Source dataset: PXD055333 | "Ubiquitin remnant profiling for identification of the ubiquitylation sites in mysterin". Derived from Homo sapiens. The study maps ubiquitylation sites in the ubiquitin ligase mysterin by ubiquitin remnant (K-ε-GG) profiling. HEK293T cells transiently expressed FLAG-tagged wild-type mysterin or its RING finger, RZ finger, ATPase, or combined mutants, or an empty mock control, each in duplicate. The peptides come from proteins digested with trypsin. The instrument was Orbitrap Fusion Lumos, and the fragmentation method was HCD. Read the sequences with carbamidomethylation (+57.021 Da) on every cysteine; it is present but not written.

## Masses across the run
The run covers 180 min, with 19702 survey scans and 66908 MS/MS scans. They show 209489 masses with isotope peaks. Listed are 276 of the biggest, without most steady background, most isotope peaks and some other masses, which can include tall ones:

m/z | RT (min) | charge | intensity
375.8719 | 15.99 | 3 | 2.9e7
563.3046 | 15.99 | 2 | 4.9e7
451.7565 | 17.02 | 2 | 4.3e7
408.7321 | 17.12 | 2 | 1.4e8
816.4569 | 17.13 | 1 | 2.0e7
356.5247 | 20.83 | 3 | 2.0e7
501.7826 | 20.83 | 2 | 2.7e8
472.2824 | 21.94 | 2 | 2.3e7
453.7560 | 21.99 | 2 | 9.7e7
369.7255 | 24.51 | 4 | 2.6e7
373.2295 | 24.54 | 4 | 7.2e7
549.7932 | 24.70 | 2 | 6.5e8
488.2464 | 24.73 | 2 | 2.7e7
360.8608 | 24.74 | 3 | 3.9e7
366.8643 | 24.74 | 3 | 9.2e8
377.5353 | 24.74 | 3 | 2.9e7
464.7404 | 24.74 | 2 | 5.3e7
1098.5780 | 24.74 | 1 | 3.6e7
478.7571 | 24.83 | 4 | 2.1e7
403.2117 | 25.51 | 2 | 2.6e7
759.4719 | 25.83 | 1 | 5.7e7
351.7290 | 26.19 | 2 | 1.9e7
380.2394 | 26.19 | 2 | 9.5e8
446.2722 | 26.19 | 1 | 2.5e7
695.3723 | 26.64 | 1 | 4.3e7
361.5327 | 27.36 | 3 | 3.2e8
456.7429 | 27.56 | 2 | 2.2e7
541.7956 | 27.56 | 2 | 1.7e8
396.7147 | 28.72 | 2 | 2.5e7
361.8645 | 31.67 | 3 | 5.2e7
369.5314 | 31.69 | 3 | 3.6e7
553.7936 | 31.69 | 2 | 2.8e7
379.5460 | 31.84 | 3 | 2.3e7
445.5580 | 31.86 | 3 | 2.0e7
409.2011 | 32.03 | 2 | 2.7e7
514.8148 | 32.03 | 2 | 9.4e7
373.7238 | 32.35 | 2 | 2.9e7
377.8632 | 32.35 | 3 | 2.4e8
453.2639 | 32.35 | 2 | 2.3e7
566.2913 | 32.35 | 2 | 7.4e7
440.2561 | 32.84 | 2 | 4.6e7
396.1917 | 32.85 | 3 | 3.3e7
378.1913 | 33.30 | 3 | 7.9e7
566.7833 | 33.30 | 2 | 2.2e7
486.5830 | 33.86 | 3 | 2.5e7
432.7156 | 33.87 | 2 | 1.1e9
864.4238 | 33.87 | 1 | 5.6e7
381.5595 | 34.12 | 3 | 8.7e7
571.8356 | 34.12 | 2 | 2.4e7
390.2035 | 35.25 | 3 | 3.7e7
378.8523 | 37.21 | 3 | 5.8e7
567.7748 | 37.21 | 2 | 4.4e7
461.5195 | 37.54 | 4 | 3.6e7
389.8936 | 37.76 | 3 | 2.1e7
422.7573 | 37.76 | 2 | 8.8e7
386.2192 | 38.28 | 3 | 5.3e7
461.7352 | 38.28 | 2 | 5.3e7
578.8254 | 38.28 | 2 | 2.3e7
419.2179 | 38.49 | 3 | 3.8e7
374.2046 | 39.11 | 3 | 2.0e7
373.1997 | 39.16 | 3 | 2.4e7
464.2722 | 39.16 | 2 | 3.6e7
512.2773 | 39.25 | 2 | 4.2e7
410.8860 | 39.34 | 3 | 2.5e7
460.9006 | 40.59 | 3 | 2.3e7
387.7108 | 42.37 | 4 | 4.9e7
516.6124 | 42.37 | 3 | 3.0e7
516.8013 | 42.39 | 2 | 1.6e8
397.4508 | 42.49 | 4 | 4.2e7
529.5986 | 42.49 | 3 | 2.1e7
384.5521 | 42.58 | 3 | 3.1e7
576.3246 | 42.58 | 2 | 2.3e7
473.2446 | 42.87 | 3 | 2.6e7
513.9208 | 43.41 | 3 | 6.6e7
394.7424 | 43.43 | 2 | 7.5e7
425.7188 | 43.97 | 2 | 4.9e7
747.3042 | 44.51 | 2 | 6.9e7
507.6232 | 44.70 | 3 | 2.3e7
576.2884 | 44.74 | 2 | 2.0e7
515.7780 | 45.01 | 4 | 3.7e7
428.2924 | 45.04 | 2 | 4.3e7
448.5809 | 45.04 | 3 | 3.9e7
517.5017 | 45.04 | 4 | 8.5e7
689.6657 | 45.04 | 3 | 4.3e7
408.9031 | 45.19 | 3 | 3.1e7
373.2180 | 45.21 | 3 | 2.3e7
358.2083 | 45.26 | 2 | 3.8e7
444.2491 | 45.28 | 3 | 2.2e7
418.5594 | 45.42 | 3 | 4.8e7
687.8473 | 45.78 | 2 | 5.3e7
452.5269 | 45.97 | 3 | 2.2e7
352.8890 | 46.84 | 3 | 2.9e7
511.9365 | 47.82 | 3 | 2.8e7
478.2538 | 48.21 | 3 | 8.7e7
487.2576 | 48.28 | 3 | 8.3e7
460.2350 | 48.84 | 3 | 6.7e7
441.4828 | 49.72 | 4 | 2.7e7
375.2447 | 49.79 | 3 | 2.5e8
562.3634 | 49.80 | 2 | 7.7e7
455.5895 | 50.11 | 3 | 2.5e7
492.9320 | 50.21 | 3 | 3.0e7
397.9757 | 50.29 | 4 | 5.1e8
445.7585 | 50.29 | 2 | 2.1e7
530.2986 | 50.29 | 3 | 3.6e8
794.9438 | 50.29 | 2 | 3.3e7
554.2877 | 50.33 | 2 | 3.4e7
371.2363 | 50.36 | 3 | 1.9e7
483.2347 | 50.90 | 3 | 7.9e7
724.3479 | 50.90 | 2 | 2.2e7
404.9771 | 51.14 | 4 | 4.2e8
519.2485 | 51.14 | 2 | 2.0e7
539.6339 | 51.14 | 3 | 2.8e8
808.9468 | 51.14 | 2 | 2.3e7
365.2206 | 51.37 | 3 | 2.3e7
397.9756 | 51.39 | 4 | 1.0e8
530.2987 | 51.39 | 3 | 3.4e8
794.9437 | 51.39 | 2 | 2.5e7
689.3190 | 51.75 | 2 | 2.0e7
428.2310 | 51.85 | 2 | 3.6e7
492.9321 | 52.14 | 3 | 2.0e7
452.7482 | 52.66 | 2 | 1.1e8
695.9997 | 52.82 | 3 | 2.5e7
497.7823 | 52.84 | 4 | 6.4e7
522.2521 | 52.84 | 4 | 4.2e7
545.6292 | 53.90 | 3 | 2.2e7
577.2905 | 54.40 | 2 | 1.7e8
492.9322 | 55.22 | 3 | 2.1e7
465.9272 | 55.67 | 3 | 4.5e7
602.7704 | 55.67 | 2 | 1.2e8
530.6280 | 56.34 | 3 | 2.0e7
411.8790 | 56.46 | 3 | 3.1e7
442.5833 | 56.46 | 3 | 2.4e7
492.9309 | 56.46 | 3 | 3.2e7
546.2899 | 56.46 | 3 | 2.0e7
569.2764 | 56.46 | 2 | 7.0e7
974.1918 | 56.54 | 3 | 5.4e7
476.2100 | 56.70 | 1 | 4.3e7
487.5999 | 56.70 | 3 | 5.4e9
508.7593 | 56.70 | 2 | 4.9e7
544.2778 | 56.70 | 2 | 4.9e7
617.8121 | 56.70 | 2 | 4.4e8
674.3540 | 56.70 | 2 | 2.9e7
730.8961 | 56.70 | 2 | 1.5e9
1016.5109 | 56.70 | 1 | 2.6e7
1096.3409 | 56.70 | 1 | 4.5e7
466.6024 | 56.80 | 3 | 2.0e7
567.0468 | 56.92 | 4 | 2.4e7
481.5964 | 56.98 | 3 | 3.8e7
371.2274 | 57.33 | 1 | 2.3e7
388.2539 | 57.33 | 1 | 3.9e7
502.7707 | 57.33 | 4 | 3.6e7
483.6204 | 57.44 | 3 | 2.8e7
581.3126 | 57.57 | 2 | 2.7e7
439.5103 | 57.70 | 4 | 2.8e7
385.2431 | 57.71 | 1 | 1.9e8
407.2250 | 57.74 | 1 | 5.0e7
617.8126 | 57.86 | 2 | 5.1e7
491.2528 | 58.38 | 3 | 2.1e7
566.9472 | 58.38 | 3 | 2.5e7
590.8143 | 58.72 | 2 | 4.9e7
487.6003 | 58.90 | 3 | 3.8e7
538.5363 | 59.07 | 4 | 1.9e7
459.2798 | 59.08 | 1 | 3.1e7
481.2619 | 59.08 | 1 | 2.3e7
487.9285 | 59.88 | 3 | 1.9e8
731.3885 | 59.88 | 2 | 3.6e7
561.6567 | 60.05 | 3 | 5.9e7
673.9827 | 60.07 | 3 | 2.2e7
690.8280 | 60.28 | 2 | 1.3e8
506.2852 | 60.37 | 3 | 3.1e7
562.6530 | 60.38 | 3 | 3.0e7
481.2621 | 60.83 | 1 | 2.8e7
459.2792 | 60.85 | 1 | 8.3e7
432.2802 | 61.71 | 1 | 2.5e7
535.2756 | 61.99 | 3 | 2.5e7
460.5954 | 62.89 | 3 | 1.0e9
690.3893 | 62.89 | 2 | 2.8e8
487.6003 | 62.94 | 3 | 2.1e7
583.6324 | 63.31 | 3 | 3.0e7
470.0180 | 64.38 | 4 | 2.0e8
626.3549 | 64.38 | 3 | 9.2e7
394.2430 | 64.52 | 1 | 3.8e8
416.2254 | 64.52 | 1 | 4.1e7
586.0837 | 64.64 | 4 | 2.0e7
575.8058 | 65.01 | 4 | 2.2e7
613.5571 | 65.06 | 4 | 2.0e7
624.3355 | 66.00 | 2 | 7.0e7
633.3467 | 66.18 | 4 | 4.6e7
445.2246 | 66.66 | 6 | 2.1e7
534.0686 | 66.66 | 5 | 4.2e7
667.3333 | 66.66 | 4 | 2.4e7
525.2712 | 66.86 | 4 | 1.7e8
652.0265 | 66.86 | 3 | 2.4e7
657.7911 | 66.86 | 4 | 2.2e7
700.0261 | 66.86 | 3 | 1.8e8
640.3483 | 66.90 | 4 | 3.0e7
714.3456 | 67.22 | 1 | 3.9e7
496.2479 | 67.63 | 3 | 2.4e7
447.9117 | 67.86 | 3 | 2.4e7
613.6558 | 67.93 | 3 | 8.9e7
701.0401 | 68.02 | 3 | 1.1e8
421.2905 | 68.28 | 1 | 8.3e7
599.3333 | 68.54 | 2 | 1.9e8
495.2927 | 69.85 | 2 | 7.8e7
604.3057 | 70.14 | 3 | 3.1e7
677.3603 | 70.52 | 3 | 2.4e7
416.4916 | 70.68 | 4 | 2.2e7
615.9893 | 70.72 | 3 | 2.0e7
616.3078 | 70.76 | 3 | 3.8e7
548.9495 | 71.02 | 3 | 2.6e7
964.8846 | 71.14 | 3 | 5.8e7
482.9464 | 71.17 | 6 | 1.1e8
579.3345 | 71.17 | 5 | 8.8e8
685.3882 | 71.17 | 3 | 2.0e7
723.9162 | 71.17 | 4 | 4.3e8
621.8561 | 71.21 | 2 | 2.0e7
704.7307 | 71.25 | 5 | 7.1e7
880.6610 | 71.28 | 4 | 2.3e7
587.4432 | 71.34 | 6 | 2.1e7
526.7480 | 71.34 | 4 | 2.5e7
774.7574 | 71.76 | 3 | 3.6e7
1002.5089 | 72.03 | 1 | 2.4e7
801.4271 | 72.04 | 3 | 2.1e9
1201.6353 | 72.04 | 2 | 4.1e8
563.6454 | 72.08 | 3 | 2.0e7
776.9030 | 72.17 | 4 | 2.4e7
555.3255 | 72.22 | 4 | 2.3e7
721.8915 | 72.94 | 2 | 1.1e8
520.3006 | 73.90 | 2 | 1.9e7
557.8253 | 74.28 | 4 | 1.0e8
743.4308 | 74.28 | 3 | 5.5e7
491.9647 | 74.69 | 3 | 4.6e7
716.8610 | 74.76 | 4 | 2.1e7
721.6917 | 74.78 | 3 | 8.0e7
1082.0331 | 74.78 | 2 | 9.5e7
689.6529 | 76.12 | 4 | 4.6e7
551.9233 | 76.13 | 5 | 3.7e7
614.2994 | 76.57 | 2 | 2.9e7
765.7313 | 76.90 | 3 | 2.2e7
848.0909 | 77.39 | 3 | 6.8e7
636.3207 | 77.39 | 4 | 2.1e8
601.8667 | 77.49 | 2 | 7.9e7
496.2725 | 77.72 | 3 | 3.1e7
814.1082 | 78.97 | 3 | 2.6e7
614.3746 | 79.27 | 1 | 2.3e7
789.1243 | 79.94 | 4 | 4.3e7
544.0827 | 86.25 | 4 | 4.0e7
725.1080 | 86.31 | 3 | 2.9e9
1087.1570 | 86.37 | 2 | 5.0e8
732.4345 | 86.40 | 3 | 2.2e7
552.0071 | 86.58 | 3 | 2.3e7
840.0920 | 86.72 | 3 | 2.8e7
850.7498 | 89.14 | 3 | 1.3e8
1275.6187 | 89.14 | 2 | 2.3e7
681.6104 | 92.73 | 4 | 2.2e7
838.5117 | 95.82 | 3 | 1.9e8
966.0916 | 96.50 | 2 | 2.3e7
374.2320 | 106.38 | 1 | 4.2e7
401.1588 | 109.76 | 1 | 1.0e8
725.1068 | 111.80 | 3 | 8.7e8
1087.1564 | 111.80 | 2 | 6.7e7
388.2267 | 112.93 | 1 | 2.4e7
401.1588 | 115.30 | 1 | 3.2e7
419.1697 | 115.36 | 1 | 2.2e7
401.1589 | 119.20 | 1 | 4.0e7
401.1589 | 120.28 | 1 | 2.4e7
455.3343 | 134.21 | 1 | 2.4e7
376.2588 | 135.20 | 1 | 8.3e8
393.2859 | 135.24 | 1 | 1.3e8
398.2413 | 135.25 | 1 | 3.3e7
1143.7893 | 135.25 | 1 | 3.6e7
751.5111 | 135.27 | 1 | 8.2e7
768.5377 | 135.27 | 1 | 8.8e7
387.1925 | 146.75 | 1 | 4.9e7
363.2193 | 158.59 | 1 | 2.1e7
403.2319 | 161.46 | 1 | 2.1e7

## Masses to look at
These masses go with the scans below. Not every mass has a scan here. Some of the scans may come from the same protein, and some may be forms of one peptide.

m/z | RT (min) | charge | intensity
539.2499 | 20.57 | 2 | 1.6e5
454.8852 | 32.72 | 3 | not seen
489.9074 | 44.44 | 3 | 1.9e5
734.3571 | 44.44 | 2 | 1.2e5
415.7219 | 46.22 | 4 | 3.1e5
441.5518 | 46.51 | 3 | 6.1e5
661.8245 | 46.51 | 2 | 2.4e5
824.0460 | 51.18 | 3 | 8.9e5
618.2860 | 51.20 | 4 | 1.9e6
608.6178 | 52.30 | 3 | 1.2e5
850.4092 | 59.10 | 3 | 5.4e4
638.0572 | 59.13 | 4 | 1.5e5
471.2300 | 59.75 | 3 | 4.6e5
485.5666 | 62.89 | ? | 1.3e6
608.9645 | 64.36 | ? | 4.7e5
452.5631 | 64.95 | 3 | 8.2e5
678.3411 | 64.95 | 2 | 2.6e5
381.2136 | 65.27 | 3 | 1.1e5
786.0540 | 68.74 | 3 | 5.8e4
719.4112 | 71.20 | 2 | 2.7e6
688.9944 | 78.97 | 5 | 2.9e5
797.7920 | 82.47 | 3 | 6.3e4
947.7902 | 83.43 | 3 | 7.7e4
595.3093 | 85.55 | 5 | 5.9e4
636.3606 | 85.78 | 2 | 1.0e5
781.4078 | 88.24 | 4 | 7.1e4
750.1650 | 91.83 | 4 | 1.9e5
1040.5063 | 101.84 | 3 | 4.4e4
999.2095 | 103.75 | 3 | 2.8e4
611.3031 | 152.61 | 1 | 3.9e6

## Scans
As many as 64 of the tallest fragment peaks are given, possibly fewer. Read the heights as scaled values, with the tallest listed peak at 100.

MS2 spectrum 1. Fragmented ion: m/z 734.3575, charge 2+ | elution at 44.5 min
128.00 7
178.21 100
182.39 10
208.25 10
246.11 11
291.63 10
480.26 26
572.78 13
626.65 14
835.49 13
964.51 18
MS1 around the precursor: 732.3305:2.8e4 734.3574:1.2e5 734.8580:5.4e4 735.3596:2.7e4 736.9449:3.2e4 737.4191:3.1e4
Peptide: EASSEELK[GG]AAYR [fairly confident, 90%]
Protein: DnaJ homolog subfamily C member 11 (DNAJC11, Q9NVH1)
Interpreted peaks: y(4) (480.26) | y(7) (964.51) | y(6) (835.49) | ASS internal (246.11)

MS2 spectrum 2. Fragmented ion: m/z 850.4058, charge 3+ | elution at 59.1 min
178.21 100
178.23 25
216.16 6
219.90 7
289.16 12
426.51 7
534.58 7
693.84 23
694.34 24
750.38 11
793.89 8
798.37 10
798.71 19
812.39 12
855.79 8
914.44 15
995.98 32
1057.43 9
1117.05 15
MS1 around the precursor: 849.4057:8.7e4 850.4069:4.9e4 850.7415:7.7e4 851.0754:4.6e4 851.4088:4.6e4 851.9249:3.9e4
Peptide: VGCK[GG]YQAEIPDRLVEGESDNR [fairly confident, 90%]
Protein: Metastasis-associated protein MTA2 (MTA2, O94776)
Interpreted peaks: y(17)²⁺ (995.98) | y(12)²⁺ 13C (694.34) | y(12)²⁺ (693.84) | y(18)²⁺ (1117.05) | y(16)²⁺ (914.44) | y(2) (289.16) | y(13)²⁺ (750.38)

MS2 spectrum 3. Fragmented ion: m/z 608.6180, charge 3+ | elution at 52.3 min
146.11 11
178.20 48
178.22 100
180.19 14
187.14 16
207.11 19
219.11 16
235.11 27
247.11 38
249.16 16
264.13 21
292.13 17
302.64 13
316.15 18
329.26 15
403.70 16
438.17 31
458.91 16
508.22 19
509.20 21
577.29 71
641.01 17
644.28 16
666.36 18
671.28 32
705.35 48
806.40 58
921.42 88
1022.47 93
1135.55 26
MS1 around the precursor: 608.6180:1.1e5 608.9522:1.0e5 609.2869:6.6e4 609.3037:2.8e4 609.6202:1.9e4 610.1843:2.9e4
Peptide: QYYAYLTDTQCK[GG]R [confident, 99%]
Protein: Phosphatidylserine synthase 1 (PTDSS1, P48651)
Interpreted peaks: y(7) (1022.47) | y(6) (921.42) | y(3) (577.29) | y(5) (806.40) | y(4) (705.35) | b(5)-H2O (671.28) | b(3)-NH3 (438.17) | YA internal (235.11) | y(8) (1135.55) | b(4)-NH3 (509.20) | a(2) (264.13) | b(4)-H2O (508.22) | YA-CO internal (207.11) | b(2) (292.13) | y(5)²⁺ (403.70)

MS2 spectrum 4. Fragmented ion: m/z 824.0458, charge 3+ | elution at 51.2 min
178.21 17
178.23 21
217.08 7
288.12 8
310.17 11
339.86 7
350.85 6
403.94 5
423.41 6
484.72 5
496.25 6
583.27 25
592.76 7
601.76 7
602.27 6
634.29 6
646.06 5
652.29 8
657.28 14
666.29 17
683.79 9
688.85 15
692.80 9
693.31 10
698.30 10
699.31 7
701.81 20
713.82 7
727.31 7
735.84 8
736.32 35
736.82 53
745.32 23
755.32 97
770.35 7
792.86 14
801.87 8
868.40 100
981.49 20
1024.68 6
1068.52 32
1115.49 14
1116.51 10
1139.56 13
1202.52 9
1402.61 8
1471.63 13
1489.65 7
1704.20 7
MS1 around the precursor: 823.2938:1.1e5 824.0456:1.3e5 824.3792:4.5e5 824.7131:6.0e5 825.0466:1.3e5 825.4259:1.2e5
Peptide: TSK[GG]THTDTESEASILGDSGEYK [fairly confident, 90%]
Protein: Peptidyl-tRNA hydrolase 2, mitochondrial (PTRH2, Q9Y3E5)
Interpreted peaks: y(8) (868.40) | y(7) (755.32) | b(13)-H2O²⁺ 13C (736.82) | b(13)-H2O²⁺ (736.32) | y(10) (1068.52) | y(5) (583.27) | b(13)²⁺ (745.32) | y(9) (981.49) | b(12)²⁺ (701.81) | b(11)²⁺ (666.29) | b(14)-H2O²⁺ (792.86) | b(11)-H2O²⁺ (657.28) | b(9) (1115.49) | b(13)-H2O (1471.63) | y(11) (1139.56) | y(2) (310.17) | y(6) (698.30) | b(12)-H2O²⁺ 13C (693.31) | b(10) (1202.52) | b(12)-H2O²⁺ (692.80) | b(14)²⁺ (801.87) | b(12) (1402.61) | SEA internal (288.12) | b(13) (1489.65) | TD internal (217.08) | b(10)-H2O²⁺ (592.76) | b(10)²⁺ (601.76)

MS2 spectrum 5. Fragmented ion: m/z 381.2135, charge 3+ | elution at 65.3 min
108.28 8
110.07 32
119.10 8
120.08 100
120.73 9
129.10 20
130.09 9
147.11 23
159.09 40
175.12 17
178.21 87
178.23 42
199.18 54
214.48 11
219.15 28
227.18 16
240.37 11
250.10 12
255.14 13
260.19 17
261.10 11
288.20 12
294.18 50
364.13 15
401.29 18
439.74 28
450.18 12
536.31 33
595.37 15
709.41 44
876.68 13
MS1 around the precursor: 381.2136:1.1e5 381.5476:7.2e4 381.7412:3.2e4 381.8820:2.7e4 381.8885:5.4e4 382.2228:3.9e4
Peptide: FVWNGHLLR [fairly confident, 85%]; alternatively something unlisted [doubtful, 15%]
Protein: Phosphatidylinositol-3-phosphatase SAC1 (SACM1L, Q9NTJ5)
Interpreted peaks: imm. F (120.08) | LL-CO internal (199.18) | y(6) (709.41) | imm. W (159.09) | imm. H (110.07) | a(2) (219.15) | y(7)-NH3²⁺ (439.74) | y(3) (401.29) | y(1) (175.12) | LL internal (227.18) | y(5) (595.37) | y(2) (288.20)

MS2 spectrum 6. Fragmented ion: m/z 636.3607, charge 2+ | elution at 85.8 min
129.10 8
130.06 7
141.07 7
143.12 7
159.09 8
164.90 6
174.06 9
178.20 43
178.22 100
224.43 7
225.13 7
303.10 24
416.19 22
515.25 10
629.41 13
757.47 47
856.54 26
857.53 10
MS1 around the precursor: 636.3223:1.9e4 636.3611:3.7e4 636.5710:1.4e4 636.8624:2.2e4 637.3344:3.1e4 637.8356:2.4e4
Peptide: [Acetyl]-MELVQVLK[GG]R [confident, 99%]
Protein: NADH dehydrogenase [ubiquinone] 1 alpha subcomplex subunit 12 (NDUFA12, Q9UI09)
Interpreted peaks: y(5) (757.47) | y(6) (856.54) | b(2) (303.10) | b(3) (416.19) | y(4) (629.41) | b(4) (515.25) | b(1) (174.06)

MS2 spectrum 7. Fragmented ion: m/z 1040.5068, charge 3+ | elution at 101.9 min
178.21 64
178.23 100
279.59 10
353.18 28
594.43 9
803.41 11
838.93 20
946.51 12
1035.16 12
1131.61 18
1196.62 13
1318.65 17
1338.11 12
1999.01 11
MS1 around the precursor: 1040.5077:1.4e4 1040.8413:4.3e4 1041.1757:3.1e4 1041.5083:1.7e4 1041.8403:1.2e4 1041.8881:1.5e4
Peptide: [Gln->pyro-Glu]-QLQMDEMK[GG]QTIAKQEEDLETMTILR [tentative, 60%]; alternatively something unlisted [tentative, 40%]
Protein: Optineurin (OPTN, Q96CV9), if the peptide is right
Interpreted peaks: b(3) (353.18) | y(14)²⁺ (838.93) | y(21)²⁺ (1318.65) | y(19)²⁺ (1196.62) | y(13)²⁺ (803.41)

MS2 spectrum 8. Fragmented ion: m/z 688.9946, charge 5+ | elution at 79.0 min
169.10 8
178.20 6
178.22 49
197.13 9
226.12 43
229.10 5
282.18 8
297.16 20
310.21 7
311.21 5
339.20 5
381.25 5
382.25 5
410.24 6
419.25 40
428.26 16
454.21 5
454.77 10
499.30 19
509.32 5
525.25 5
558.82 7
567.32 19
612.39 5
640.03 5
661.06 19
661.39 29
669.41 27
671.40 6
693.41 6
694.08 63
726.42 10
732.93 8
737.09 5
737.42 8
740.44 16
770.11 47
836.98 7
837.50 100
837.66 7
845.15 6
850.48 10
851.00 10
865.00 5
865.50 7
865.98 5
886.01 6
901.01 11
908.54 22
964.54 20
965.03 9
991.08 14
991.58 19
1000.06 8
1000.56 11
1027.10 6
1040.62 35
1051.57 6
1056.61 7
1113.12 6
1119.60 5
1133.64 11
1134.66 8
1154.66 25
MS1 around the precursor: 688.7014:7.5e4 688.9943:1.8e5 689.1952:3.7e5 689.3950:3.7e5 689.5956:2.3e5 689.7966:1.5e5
Peptide: no peptide assigned

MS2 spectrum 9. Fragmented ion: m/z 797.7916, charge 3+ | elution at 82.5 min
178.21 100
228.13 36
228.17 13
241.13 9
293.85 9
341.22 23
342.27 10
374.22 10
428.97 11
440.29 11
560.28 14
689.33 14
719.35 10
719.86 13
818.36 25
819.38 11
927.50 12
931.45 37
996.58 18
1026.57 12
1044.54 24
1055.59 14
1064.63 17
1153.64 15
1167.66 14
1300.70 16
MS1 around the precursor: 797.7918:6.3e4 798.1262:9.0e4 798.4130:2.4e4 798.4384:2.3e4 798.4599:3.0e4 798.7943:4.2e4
Peptide: LNLVVKPLEK[GG]VLLEEGEAQR [leaning, 65%]; alternatively LNLVVK[GG]PLEKVLLEEGEAQR [doubtful, 25%]
These differ only in where the modification sits.
Protein: Ubiquitin-like protein 4A (UBL4A, P11441)
Interpreted peaks under the best match: y(8) (931.45) | b(2) (228.13) | y(7) (818.36) | y(9) (1044.54) | b(3) (341.22) | y(6) (689.33) | y(5) (560.28) | b(4) (440.29) | y(3) (374.22)

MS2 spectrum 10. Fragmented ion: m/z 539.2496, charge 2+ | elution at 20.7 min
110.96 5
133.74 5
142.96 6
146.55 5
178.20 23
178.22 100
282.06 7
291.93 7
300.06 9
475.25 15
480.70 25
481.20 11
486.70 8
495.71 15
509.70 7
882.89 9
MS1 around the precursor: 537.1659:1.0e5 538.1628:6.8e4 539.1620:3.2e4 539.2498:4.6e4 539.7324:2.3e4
Peptide: not identified

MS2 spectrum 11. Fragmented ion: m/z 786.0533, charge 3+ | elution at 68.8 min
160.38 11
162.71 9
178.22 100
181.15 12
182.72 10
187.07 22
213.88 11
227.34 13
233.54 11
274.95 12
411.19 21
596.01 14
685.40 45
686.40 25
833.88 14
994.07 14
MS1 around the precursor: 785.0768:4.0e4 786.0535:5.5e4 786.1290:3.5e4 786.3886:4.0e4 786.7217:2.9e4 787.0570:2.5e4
Peptide: [Gln->pyro-Glu]-QLGEVTEQTEGTAACIPQK[GG]AK [tentative, 50%]; alternatively [Gln->pyro-Glu]-QLGEVTEQTEGTAACIPQKAK[GG] [doubtful, 10%]; alternatively something unlisted [tentative, 40%]
These differ only in where the modification sits.
Protein: Next to BRCA1 gene 1 protein (NBR1, Q14596), if the peptide is right
Interpreted peaks under the best match: y(5) (685.40) | b(4) (411.19)

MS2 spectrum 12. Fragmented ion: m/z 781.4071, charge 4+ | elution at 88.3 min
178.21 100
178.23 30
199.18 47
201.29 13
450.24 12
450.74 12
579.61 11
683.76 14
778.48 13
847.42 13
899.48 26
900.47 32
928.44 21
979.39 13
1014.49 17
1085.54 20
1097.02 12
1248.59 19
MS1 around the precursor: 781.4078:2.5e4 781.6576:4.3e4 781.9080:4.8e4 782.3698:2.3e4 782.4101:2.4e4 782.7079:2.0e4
Peptide: IITFTK[GG]NNQFQALLQYADPVNAHYAK [tentative, 60%]; alternatively something unlisted [tentative, 40%]
Protein: Polypyrimidine tract-binding protein 3 (PTBP3, O95758), if the peptide is right
Interpreted peaks: a(2) (199.18) | y(8) (899.48) | y(10) (1085.54) | y(11) (1248.59) | y(9) (1014.49) | y(8)²⁺ (450.24)

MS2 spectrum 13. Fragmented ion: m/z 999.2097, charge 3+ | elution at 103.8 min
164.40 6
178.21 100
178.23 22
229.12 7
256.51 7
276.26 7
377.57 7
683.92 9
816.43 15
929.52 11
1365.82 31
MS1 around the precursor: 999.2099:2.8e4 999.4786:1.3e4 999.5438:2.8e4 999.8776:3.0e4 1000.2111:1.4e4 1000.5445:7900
Peptide: VELNALMTDETISNVPILILGNK[GG]IDR [tentative, 60%]; alternatively something unlisted [tentative, 40%]
Protein: Small COPII coat GTPase SAR1A (SAR1A, Q9NR31), if the peptide is right
Interpreted peaks: y(11) (1365.82) | y(6) (816.43) | y(7) (929.52) | b(2) (229.12)

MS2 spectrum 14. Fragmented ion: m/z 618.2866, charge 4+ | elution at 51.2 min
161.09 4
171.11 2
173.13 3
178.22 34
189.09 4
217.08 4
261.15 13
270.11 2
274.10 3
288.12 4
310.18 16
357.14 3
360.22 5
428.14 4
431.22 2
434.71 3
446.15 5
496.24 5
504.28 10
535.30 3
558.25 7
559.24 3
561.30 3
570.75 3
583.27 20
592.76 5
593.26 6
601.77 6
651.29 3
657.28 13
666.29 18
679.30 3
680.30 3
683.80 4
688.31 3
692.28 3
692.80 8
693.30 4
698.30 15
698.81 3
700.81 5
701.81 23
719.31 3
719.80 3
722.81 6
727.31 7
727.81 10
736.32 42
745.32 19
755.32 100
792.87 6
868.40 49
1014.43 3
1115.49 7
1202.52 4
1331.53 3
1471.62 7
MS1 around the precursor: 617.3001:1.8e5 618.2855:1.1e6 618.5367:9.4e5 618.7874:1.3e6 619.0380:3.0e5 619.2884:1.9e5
The same neutral mass as scan 4, in a different charge state and at about the same time. Recurring here: scan 4's b(11)²⁺, b(12)²⁺, b(13)²⁺, y(2), y(5), y(6), y(7) and y(8).
Peptide: TSK[GG]THTDTESEASILGDSGEYK [confident, 99%]
Protein: Peptidyl-tRNA hydrolase 2, mitochondrial (PTRH2, Q9Y3E5)
Interpreted peaks: y(7) (755.32) | y(8) (868.40) | b(13)-H2O²⁺ (736.32) | b(12)²⁺ (701.81) | y(5) (583.27) | b(13)²⁺ (745.32) | b(11)²⁺ (666.29) | y(2) (310.18) | y(6) (698.30) | b(11)-H2O²⁺ (657.28) | b(12)-H2O²⁺ (692.80) | b(9) (1115.49) | b(9)²⁺ (558.25) | b(13)-H2O (1471.62) | b(14)-H2O²⁺ (792.87) | b(10)²⁺ (601.77) | b(10)-H2O²⁺ 13C (593.26) | b(10)-H2O²⁺ (592.76) | y(4) (496.24) | b(10) (1202.52) | b(2) (189.09) | a(2) (161.09) | TD internal (217.08) | b(12)-NH3²⁺ (693.30) | SEA internal (288.12) | SGE internal (274.10) | y(8)²⁺ (434.71) | SEA-H2O internal (270.11) | LG internal (171.11) | b(3) (431.22)

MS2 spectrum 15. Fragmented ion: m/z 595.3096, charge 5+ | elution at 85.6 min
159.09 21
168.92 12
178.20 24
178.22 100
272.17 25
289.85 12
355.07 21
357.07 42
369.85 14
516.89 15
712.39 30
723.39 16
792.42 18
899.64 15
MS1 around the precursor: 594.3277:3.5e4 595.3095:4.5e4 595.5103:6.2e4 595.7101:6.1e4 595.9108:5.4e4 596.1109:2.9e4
Peptide: IWPEIK[GG]VPRPDALDNESWGFVHPR [tentative, 60%]; alternatively something unlisted [tentative, 40%]
Protein: Reticulophagy regulator 3 (RETREG3, Q86VR2), if the peptide is right
Interpreted peaks: y(6) (712.39) | y(2) (272.17) | imm. W (159.09) | b(11)²⁺ (723.39)

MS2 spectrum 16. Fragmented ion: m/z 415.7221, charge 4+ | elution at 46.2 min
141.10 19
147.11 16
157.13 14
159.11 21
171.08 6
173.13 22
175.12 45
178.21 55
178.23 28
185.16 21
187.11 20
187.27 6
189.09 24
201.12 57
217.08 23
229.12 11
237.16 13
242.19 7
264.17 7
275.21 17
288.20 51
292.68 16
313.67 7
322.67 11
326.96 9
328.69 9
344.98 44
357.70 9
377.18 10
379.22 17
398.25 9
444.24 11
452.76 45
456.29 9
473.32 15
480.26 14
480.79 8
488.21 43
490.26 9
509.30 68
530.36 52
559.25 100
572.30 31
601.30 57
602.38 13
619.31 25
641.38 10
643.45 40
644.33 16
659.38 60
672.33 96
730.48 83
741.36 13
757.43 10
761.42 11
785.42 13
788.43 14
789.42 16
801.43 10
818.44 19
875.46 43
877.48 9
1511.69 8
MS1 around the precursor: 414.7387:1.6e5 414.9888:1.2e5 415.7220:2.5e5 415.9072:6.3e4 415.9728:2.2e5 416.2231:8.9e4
Peptide: IDRTDAISEEK[GG]LR [confident, 99%]
Protein: Small COPII coat GTPase SAR1A (SAR1A, Q9NR31)
Interpreted peaks: b(6) (672.33) | y(4) (659.38) | b(5) (601.30) | a(2) (201.12) | y(2) (288.20) | y(1) (175.12) | y(6) (875.46) | DRTD internal (488.21) | a(6) (644.33) | y(5) (788.43) | b(7) (785.42) | b(2) (229.12) | y(4)-H2O (641.38)

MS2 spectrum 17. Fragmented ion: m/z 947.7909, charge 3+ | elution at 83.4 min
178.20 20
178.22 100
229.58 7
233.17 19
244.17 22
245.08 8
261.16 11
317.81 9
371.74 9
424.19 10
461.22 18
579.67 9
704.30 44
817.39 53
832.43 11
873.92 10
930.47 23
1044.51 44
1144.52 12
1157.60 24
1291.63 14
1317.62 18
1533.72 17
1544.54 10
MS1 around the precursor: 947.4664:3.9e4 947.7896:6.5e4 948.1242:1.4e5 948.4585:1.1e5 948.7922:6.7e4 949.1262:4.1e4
Peptide: LFTEK[GG]VNNTFSECLNLINEGCPK [fairly confident, 90%]
Protein: Cytoskeleton-associated protein 2 (CKAP2, Q8WWK9)
Interpreted peaks: y(7) (817.39) | y(6) (704.30) | y(9) (1044.51) | y(10) (1157.60) | y(8) (930.47) | y(2) (244.17) | a(2) (233.17) | y(4) (461.22) | y(11) (1317.62) | y(13) (1533.72) | b(10)-NH3 (1291.63) | b(2) (261.16)

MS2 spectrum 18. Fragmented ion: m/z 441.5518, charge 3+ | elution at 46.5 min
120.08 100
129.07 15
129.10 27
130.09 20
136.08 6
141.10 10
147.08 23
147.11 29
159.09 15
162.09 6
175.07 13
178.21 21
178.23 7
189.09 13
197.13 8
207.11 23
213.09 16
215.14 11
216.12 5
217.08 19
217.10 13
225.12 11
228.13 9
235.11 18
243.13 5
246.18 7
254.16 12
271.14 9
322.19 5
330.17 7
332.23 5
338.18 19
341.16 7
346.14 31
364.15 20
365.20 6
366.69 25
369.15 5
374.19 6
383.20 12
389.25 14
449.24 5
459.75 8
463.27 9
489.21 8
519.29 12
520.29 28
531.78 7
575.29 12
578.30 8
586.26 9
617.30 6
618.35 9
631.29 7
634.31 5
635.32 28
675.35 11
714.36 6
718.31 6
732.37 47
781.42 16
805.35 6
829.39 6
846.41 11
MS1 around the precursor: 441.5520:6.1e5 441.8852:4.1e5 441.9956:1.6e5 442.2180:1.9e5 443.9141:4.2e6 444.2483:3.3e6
Peptide: FSEINPDMK[GG]K [confident, 99%]
Protein: Adhesion G protein-coupled receptor E5 (ADGRE5, P48960)
Interpreted peaks: imm. F (120.08) | y(5) (732.37) | b(3)-H2O (346.14) | y(1) (147.11) | y(3) (520.29) | y(4) (635.32) | y(1)-H2O (129.10) | y(5)²⁺ (366.69) | a(2) (207.11) | y(1)-NH3 (130.09) | b(3) (364.15) | SE internal (217.08) | b(2) (235.11) | PD internal (213.09) | y(2) (389.25) | SE-CO internal (189.09) | b(2)-H2O (217.10) | EI-CO internal (215.14) | EI-H2O internal (225.12) | y(6) (846.41) | PDMK[GG] internal (586.26) | IN internal (228.13) | DMK[GG] internal (489.21) | SEI internal (330.17) | MK[GG] internal (374.19) | y(6)-NH3 (829.39) | y(4)-H2O (617.30) | y(5)-H2O (714.36) | EI internal (243.13)

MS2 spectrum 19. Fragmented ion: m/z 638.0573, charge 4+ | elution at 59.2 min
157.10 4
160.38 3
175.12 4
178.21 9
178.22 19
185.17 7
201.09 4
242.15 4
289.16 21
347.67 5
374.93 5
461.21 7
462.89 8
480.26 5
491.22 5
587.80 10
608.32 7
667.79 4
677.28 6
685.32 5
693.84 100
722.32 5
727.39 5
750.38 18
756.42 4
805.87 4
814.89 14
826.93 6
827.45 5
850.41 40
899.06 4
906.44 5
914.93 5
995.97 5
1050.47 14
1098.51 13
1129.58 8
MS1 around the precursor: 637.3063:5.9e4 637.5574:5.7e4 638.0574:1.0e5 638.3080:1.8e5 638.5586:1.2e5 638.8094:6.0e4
Same neutral mass as scan 2, at another charge and at about the same time. Recurring here: scan 2's y(2), y(12)²⁺, y(13)²⁺ and y(17)²⁺.
Peptide: VGCK[GG]YQAEIPDRLVEGESDNR [confident, 99%]
Protein: Metastasis-associated protein MTA2 (MTA2, O94776)
Interpreted peaks: y(12)²⁺ (693.84) | y(15)²⁺ (850.41) | y(2) (289.16) | y(13)²⁺ (750.38) | y(14)²⁺ (814.89) | b(8) (1050.47) | y(10)²⁺ (587.80) | y(12)³⁺ (462.89) | b(7)²⁺ (461.21) | y(6) (677.28) | y(17)²⁺ (995.97) | b(5) (722.32) | y(4) (491.22) | y(12)-NH3²⁺ (685.32) | b(2) (157.10) | y(1) (175.12) | AE internal (201.09)

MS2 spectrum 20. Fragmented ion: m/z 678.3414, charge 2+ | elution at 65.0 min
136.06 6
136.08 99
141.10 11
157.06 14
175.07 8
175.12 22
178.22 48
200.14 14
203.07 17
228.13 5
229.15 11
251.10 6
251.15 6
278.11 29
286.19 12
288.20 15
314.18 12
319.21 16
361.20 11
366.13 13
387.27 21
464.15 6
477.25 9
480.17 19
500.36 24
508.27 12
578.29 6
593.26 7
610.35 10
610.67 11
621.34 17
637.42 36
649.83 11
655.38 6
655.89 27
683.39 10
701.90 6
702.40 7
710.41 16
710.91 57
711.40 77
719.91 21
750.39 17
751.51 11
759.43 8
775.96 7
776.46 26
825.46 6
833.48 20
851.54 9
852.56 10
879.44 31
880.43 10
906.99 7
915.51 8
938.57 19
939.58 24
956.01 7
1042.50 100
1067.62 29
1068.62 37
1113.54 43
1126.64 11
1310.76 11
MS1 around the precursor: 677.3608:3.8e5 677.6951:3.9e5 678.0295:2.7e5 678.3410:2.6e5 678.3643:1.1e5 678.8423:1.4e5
Peptide: K[GG]AYEELFWR [confident, 99%]
Protein: Inactive ubiquitin thioesterase OTULINL (OTULINL, Q9NUU6)
Interpreted peaks: y(7) (1042.50) | imm. Y (136.08) | y(8) (1113.54) | y(6) (879.44) | y(1) (175.12) | y(5) (750.39) | b(2) (314.18) | y(3) (508.27) | a(2) (286.19) | y(2) (361.20) | b(3) (477.25)

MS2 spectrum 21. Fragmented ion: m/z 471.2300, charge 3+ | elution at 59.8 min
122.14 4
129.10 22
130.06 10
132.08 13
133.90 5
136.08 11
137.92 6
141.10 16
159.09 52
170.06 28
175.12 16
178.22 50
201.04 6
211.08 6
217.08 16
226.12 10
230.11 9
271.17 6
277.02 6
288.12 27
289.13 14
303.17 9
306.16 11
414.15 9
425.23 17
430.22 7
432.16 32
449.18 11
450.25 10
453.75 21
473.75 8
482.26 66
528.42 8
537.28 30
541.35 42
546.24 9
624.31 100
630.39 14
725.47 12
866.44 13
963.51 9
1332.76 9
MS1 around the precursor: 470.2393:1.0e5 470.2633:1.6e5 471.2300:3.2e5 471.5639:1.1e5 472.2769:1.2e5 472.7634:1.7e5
Peptide: WFDPK[GG]SSFQR [confident, 99%]
Protein: Phosphatidylserine synthase 1 (PTDSS1, P48651)
Interpreted peaks: y(5) (624.31) | y(7)²⁺ (482.26) | imm. W (159.09) | y(4) (537.28) | y(1) (175.12) | y(6) (866.44) | b(3) (449.18) | a(2) (306.16) | y(3) (450.25) | y(7) (963.51) | y(2) (303.17) | b(4) (546.24) | y(7)-NH3²⁺ (473.75)

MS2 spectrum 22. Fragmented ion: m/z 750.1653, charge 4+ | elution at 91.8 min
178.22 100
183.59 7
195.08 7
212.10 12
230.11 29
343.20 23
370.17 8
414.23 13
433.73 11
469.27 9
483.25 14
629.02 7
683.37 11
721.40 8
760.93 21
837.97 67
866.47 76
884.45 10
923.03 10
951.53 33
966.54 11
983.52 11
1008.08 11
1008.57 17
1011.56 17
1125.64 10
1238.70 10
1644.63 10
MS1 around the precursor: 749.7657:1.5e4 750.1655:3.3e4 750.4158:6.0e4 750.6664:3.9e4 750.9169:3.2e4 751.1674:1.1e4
Peptide: TQIAPGSQTVLGIGPGPADLIDK[GG]VTGHLK [fairly confident, 90%]
Protein: Peptidyl-tRNA hydrolase 2, mitochondrial (PTRH2, Q9Y3E5)
Interpreted peaks: y(16)²⁺ (866.47) | y(15)²⁺ (837.97) | y(18)²⁺ (951.53) | b(2) (230.11) | b(3) (343.20) | y(13)²⁺ (760.93) | y(8) (1011.56) | b(4) (414.23) | b(2)-H2O (212.10) | y(19)²⁺ (1008.08) | b(10) (983.52) | b(9) (884.45) | y(17)²⁺ (923.03) | PGSQ internal (370.17)

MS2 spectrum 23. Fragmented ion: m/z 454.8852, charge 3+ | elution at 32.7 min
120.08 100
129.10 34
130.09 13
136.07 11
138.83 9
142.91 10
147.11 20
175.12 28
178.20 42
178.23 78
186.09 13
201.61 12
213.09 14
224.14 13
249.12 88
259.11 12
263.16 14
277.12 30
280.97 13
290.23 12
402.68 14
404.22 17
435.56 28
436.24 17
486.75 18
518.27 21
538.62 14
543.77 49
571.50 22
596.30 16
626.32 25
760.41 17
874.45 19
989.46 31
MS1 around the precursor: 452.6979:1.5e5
Peptide: FEPDNK[GG]NTQR [confident, 99%]
Protein: LysM and putative peptidoglycan-binding domain-containing protein 3 (LYSMD3, Q7Z3D4)
Interpreted peaks: imm. F (120.08) | a(2) (249.12) | y(8)²⁺ (543.77) | b(2) (277.12) | y(1) (175.12) | y(4) (518.27) | y(6) (874.45) | y(3) (404.22) | y(5) (760.41) | PD internal (213.09)

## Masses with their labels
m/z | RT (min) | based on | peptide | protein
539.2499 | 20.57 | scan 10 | unassigned | -
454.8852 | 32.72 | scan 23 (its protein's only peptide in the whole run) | FEPDNK[GG]NTQR | LYSMD3 (rests on one peptide)
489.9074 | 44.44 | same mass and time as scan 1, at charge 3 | EASSEELK[GG]AAYR | DNAJC11
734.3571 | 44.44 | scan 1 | EASSEELK[GG]AAYR | DNAJC11
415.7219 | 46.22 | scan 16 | IDRTDAISEEK[GG]LR | SAR1A
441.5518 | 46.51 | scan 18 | FSEINPDMK[GG]K | ADGRE5
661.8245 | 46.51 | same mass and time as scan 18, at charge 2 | FSEINPDMK[GG]K | ADGRE5
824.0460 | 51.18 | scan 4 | TSK[GG]THTDTESEASILGDSGEYK | PTRH2
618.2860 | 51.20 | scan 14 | TSK[GG]THTDTESEASILGDSGEYK | PTRH2
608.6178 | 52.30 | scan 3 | QYYAYLTDTQCK[GG]R | PTDSS1
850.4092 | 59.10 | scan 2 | VGCK[GG]YQAEIPDRLVEGESDNR | MTA2
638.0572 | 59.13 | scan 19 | VGCK[GG]YQAEIPDRLVEGESDNR | MTA2
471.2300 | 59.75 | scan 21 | WFDPK[GG]SSFQR | PTDSS1
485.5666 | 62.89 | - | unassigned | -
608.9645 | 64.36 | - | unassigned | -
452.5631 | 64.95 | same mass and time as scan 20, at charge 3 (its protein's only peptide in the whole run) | K[GG]AYEELFWR | OTULINL (rests on one peptide)
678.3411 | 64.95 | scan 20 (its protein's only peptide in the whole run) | K[GG]AYEELFWR | OTULINL (rests on one peptide)
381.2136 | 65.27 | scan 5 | FVWNGHLLR | SACM1L
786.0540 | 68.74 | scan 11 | [Gln->pyro-Glu]-QLGEVTEQTEGTAACIPQK[GG]AK (only a guess) | NBR1, if the peptide is right
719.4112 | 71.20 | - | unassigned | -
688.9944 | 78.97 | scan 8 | unassigned | -
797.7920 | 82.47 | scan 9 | LNLVVKPLEK[GG]VLLEEGEAQR (site uncertain) | UBL4A
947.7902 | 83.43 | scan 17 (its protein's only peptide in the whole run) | LFTEK[GG]VNNTFSECLNLINEGCPK | CKAP2 (rests on one peptide)
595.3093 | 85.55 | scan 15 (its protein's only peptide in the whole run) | IWPEIK[GG]VPRPDALDNESWGFVHPR (uncertain) | RETREG3, if the peptide is right (rests on one peptide)
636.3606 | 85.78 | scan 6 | [Acetyl]-MELVQVLK[GG]R | NDUFA12
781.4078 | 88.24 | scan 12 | IITFTK[GG]NNQFQALLQYADPVNAHYAK (uncertain) | PTBP3, if the peptide is right
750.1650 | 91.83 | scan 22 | TQIAPGSQTVLGIGPGPADLIDK[GG]VTGHLK | PTRH2
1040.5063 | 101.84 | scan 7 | [Gln->pyro-Glu]-QLQMDEMK[GG]QTIAKQEEDLETMTILR (uncertain) | OPTN, if the peptide is right
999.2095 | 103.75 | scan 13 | VELNALMTDETISNVPILILGNK[GG]IDR (uncertain) | SAR1A, if the peptide is right
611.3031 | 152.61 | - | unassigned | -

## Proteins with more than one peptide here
- Scans 3 and 21: 2 peptides of Phosphatidylserine synthase 1 (PTDSS1, P48651). These scans cover residues 277-286 and 337-349 of its 473 residues.
- Scans 4, 14 and 22: 2 peptides of Peptidyl-tRNA hydrolase 2, mitochondrial (PTRH2, Q9Y3E5). These scans cover residues 45-66 and 149-177 of its 179 residues.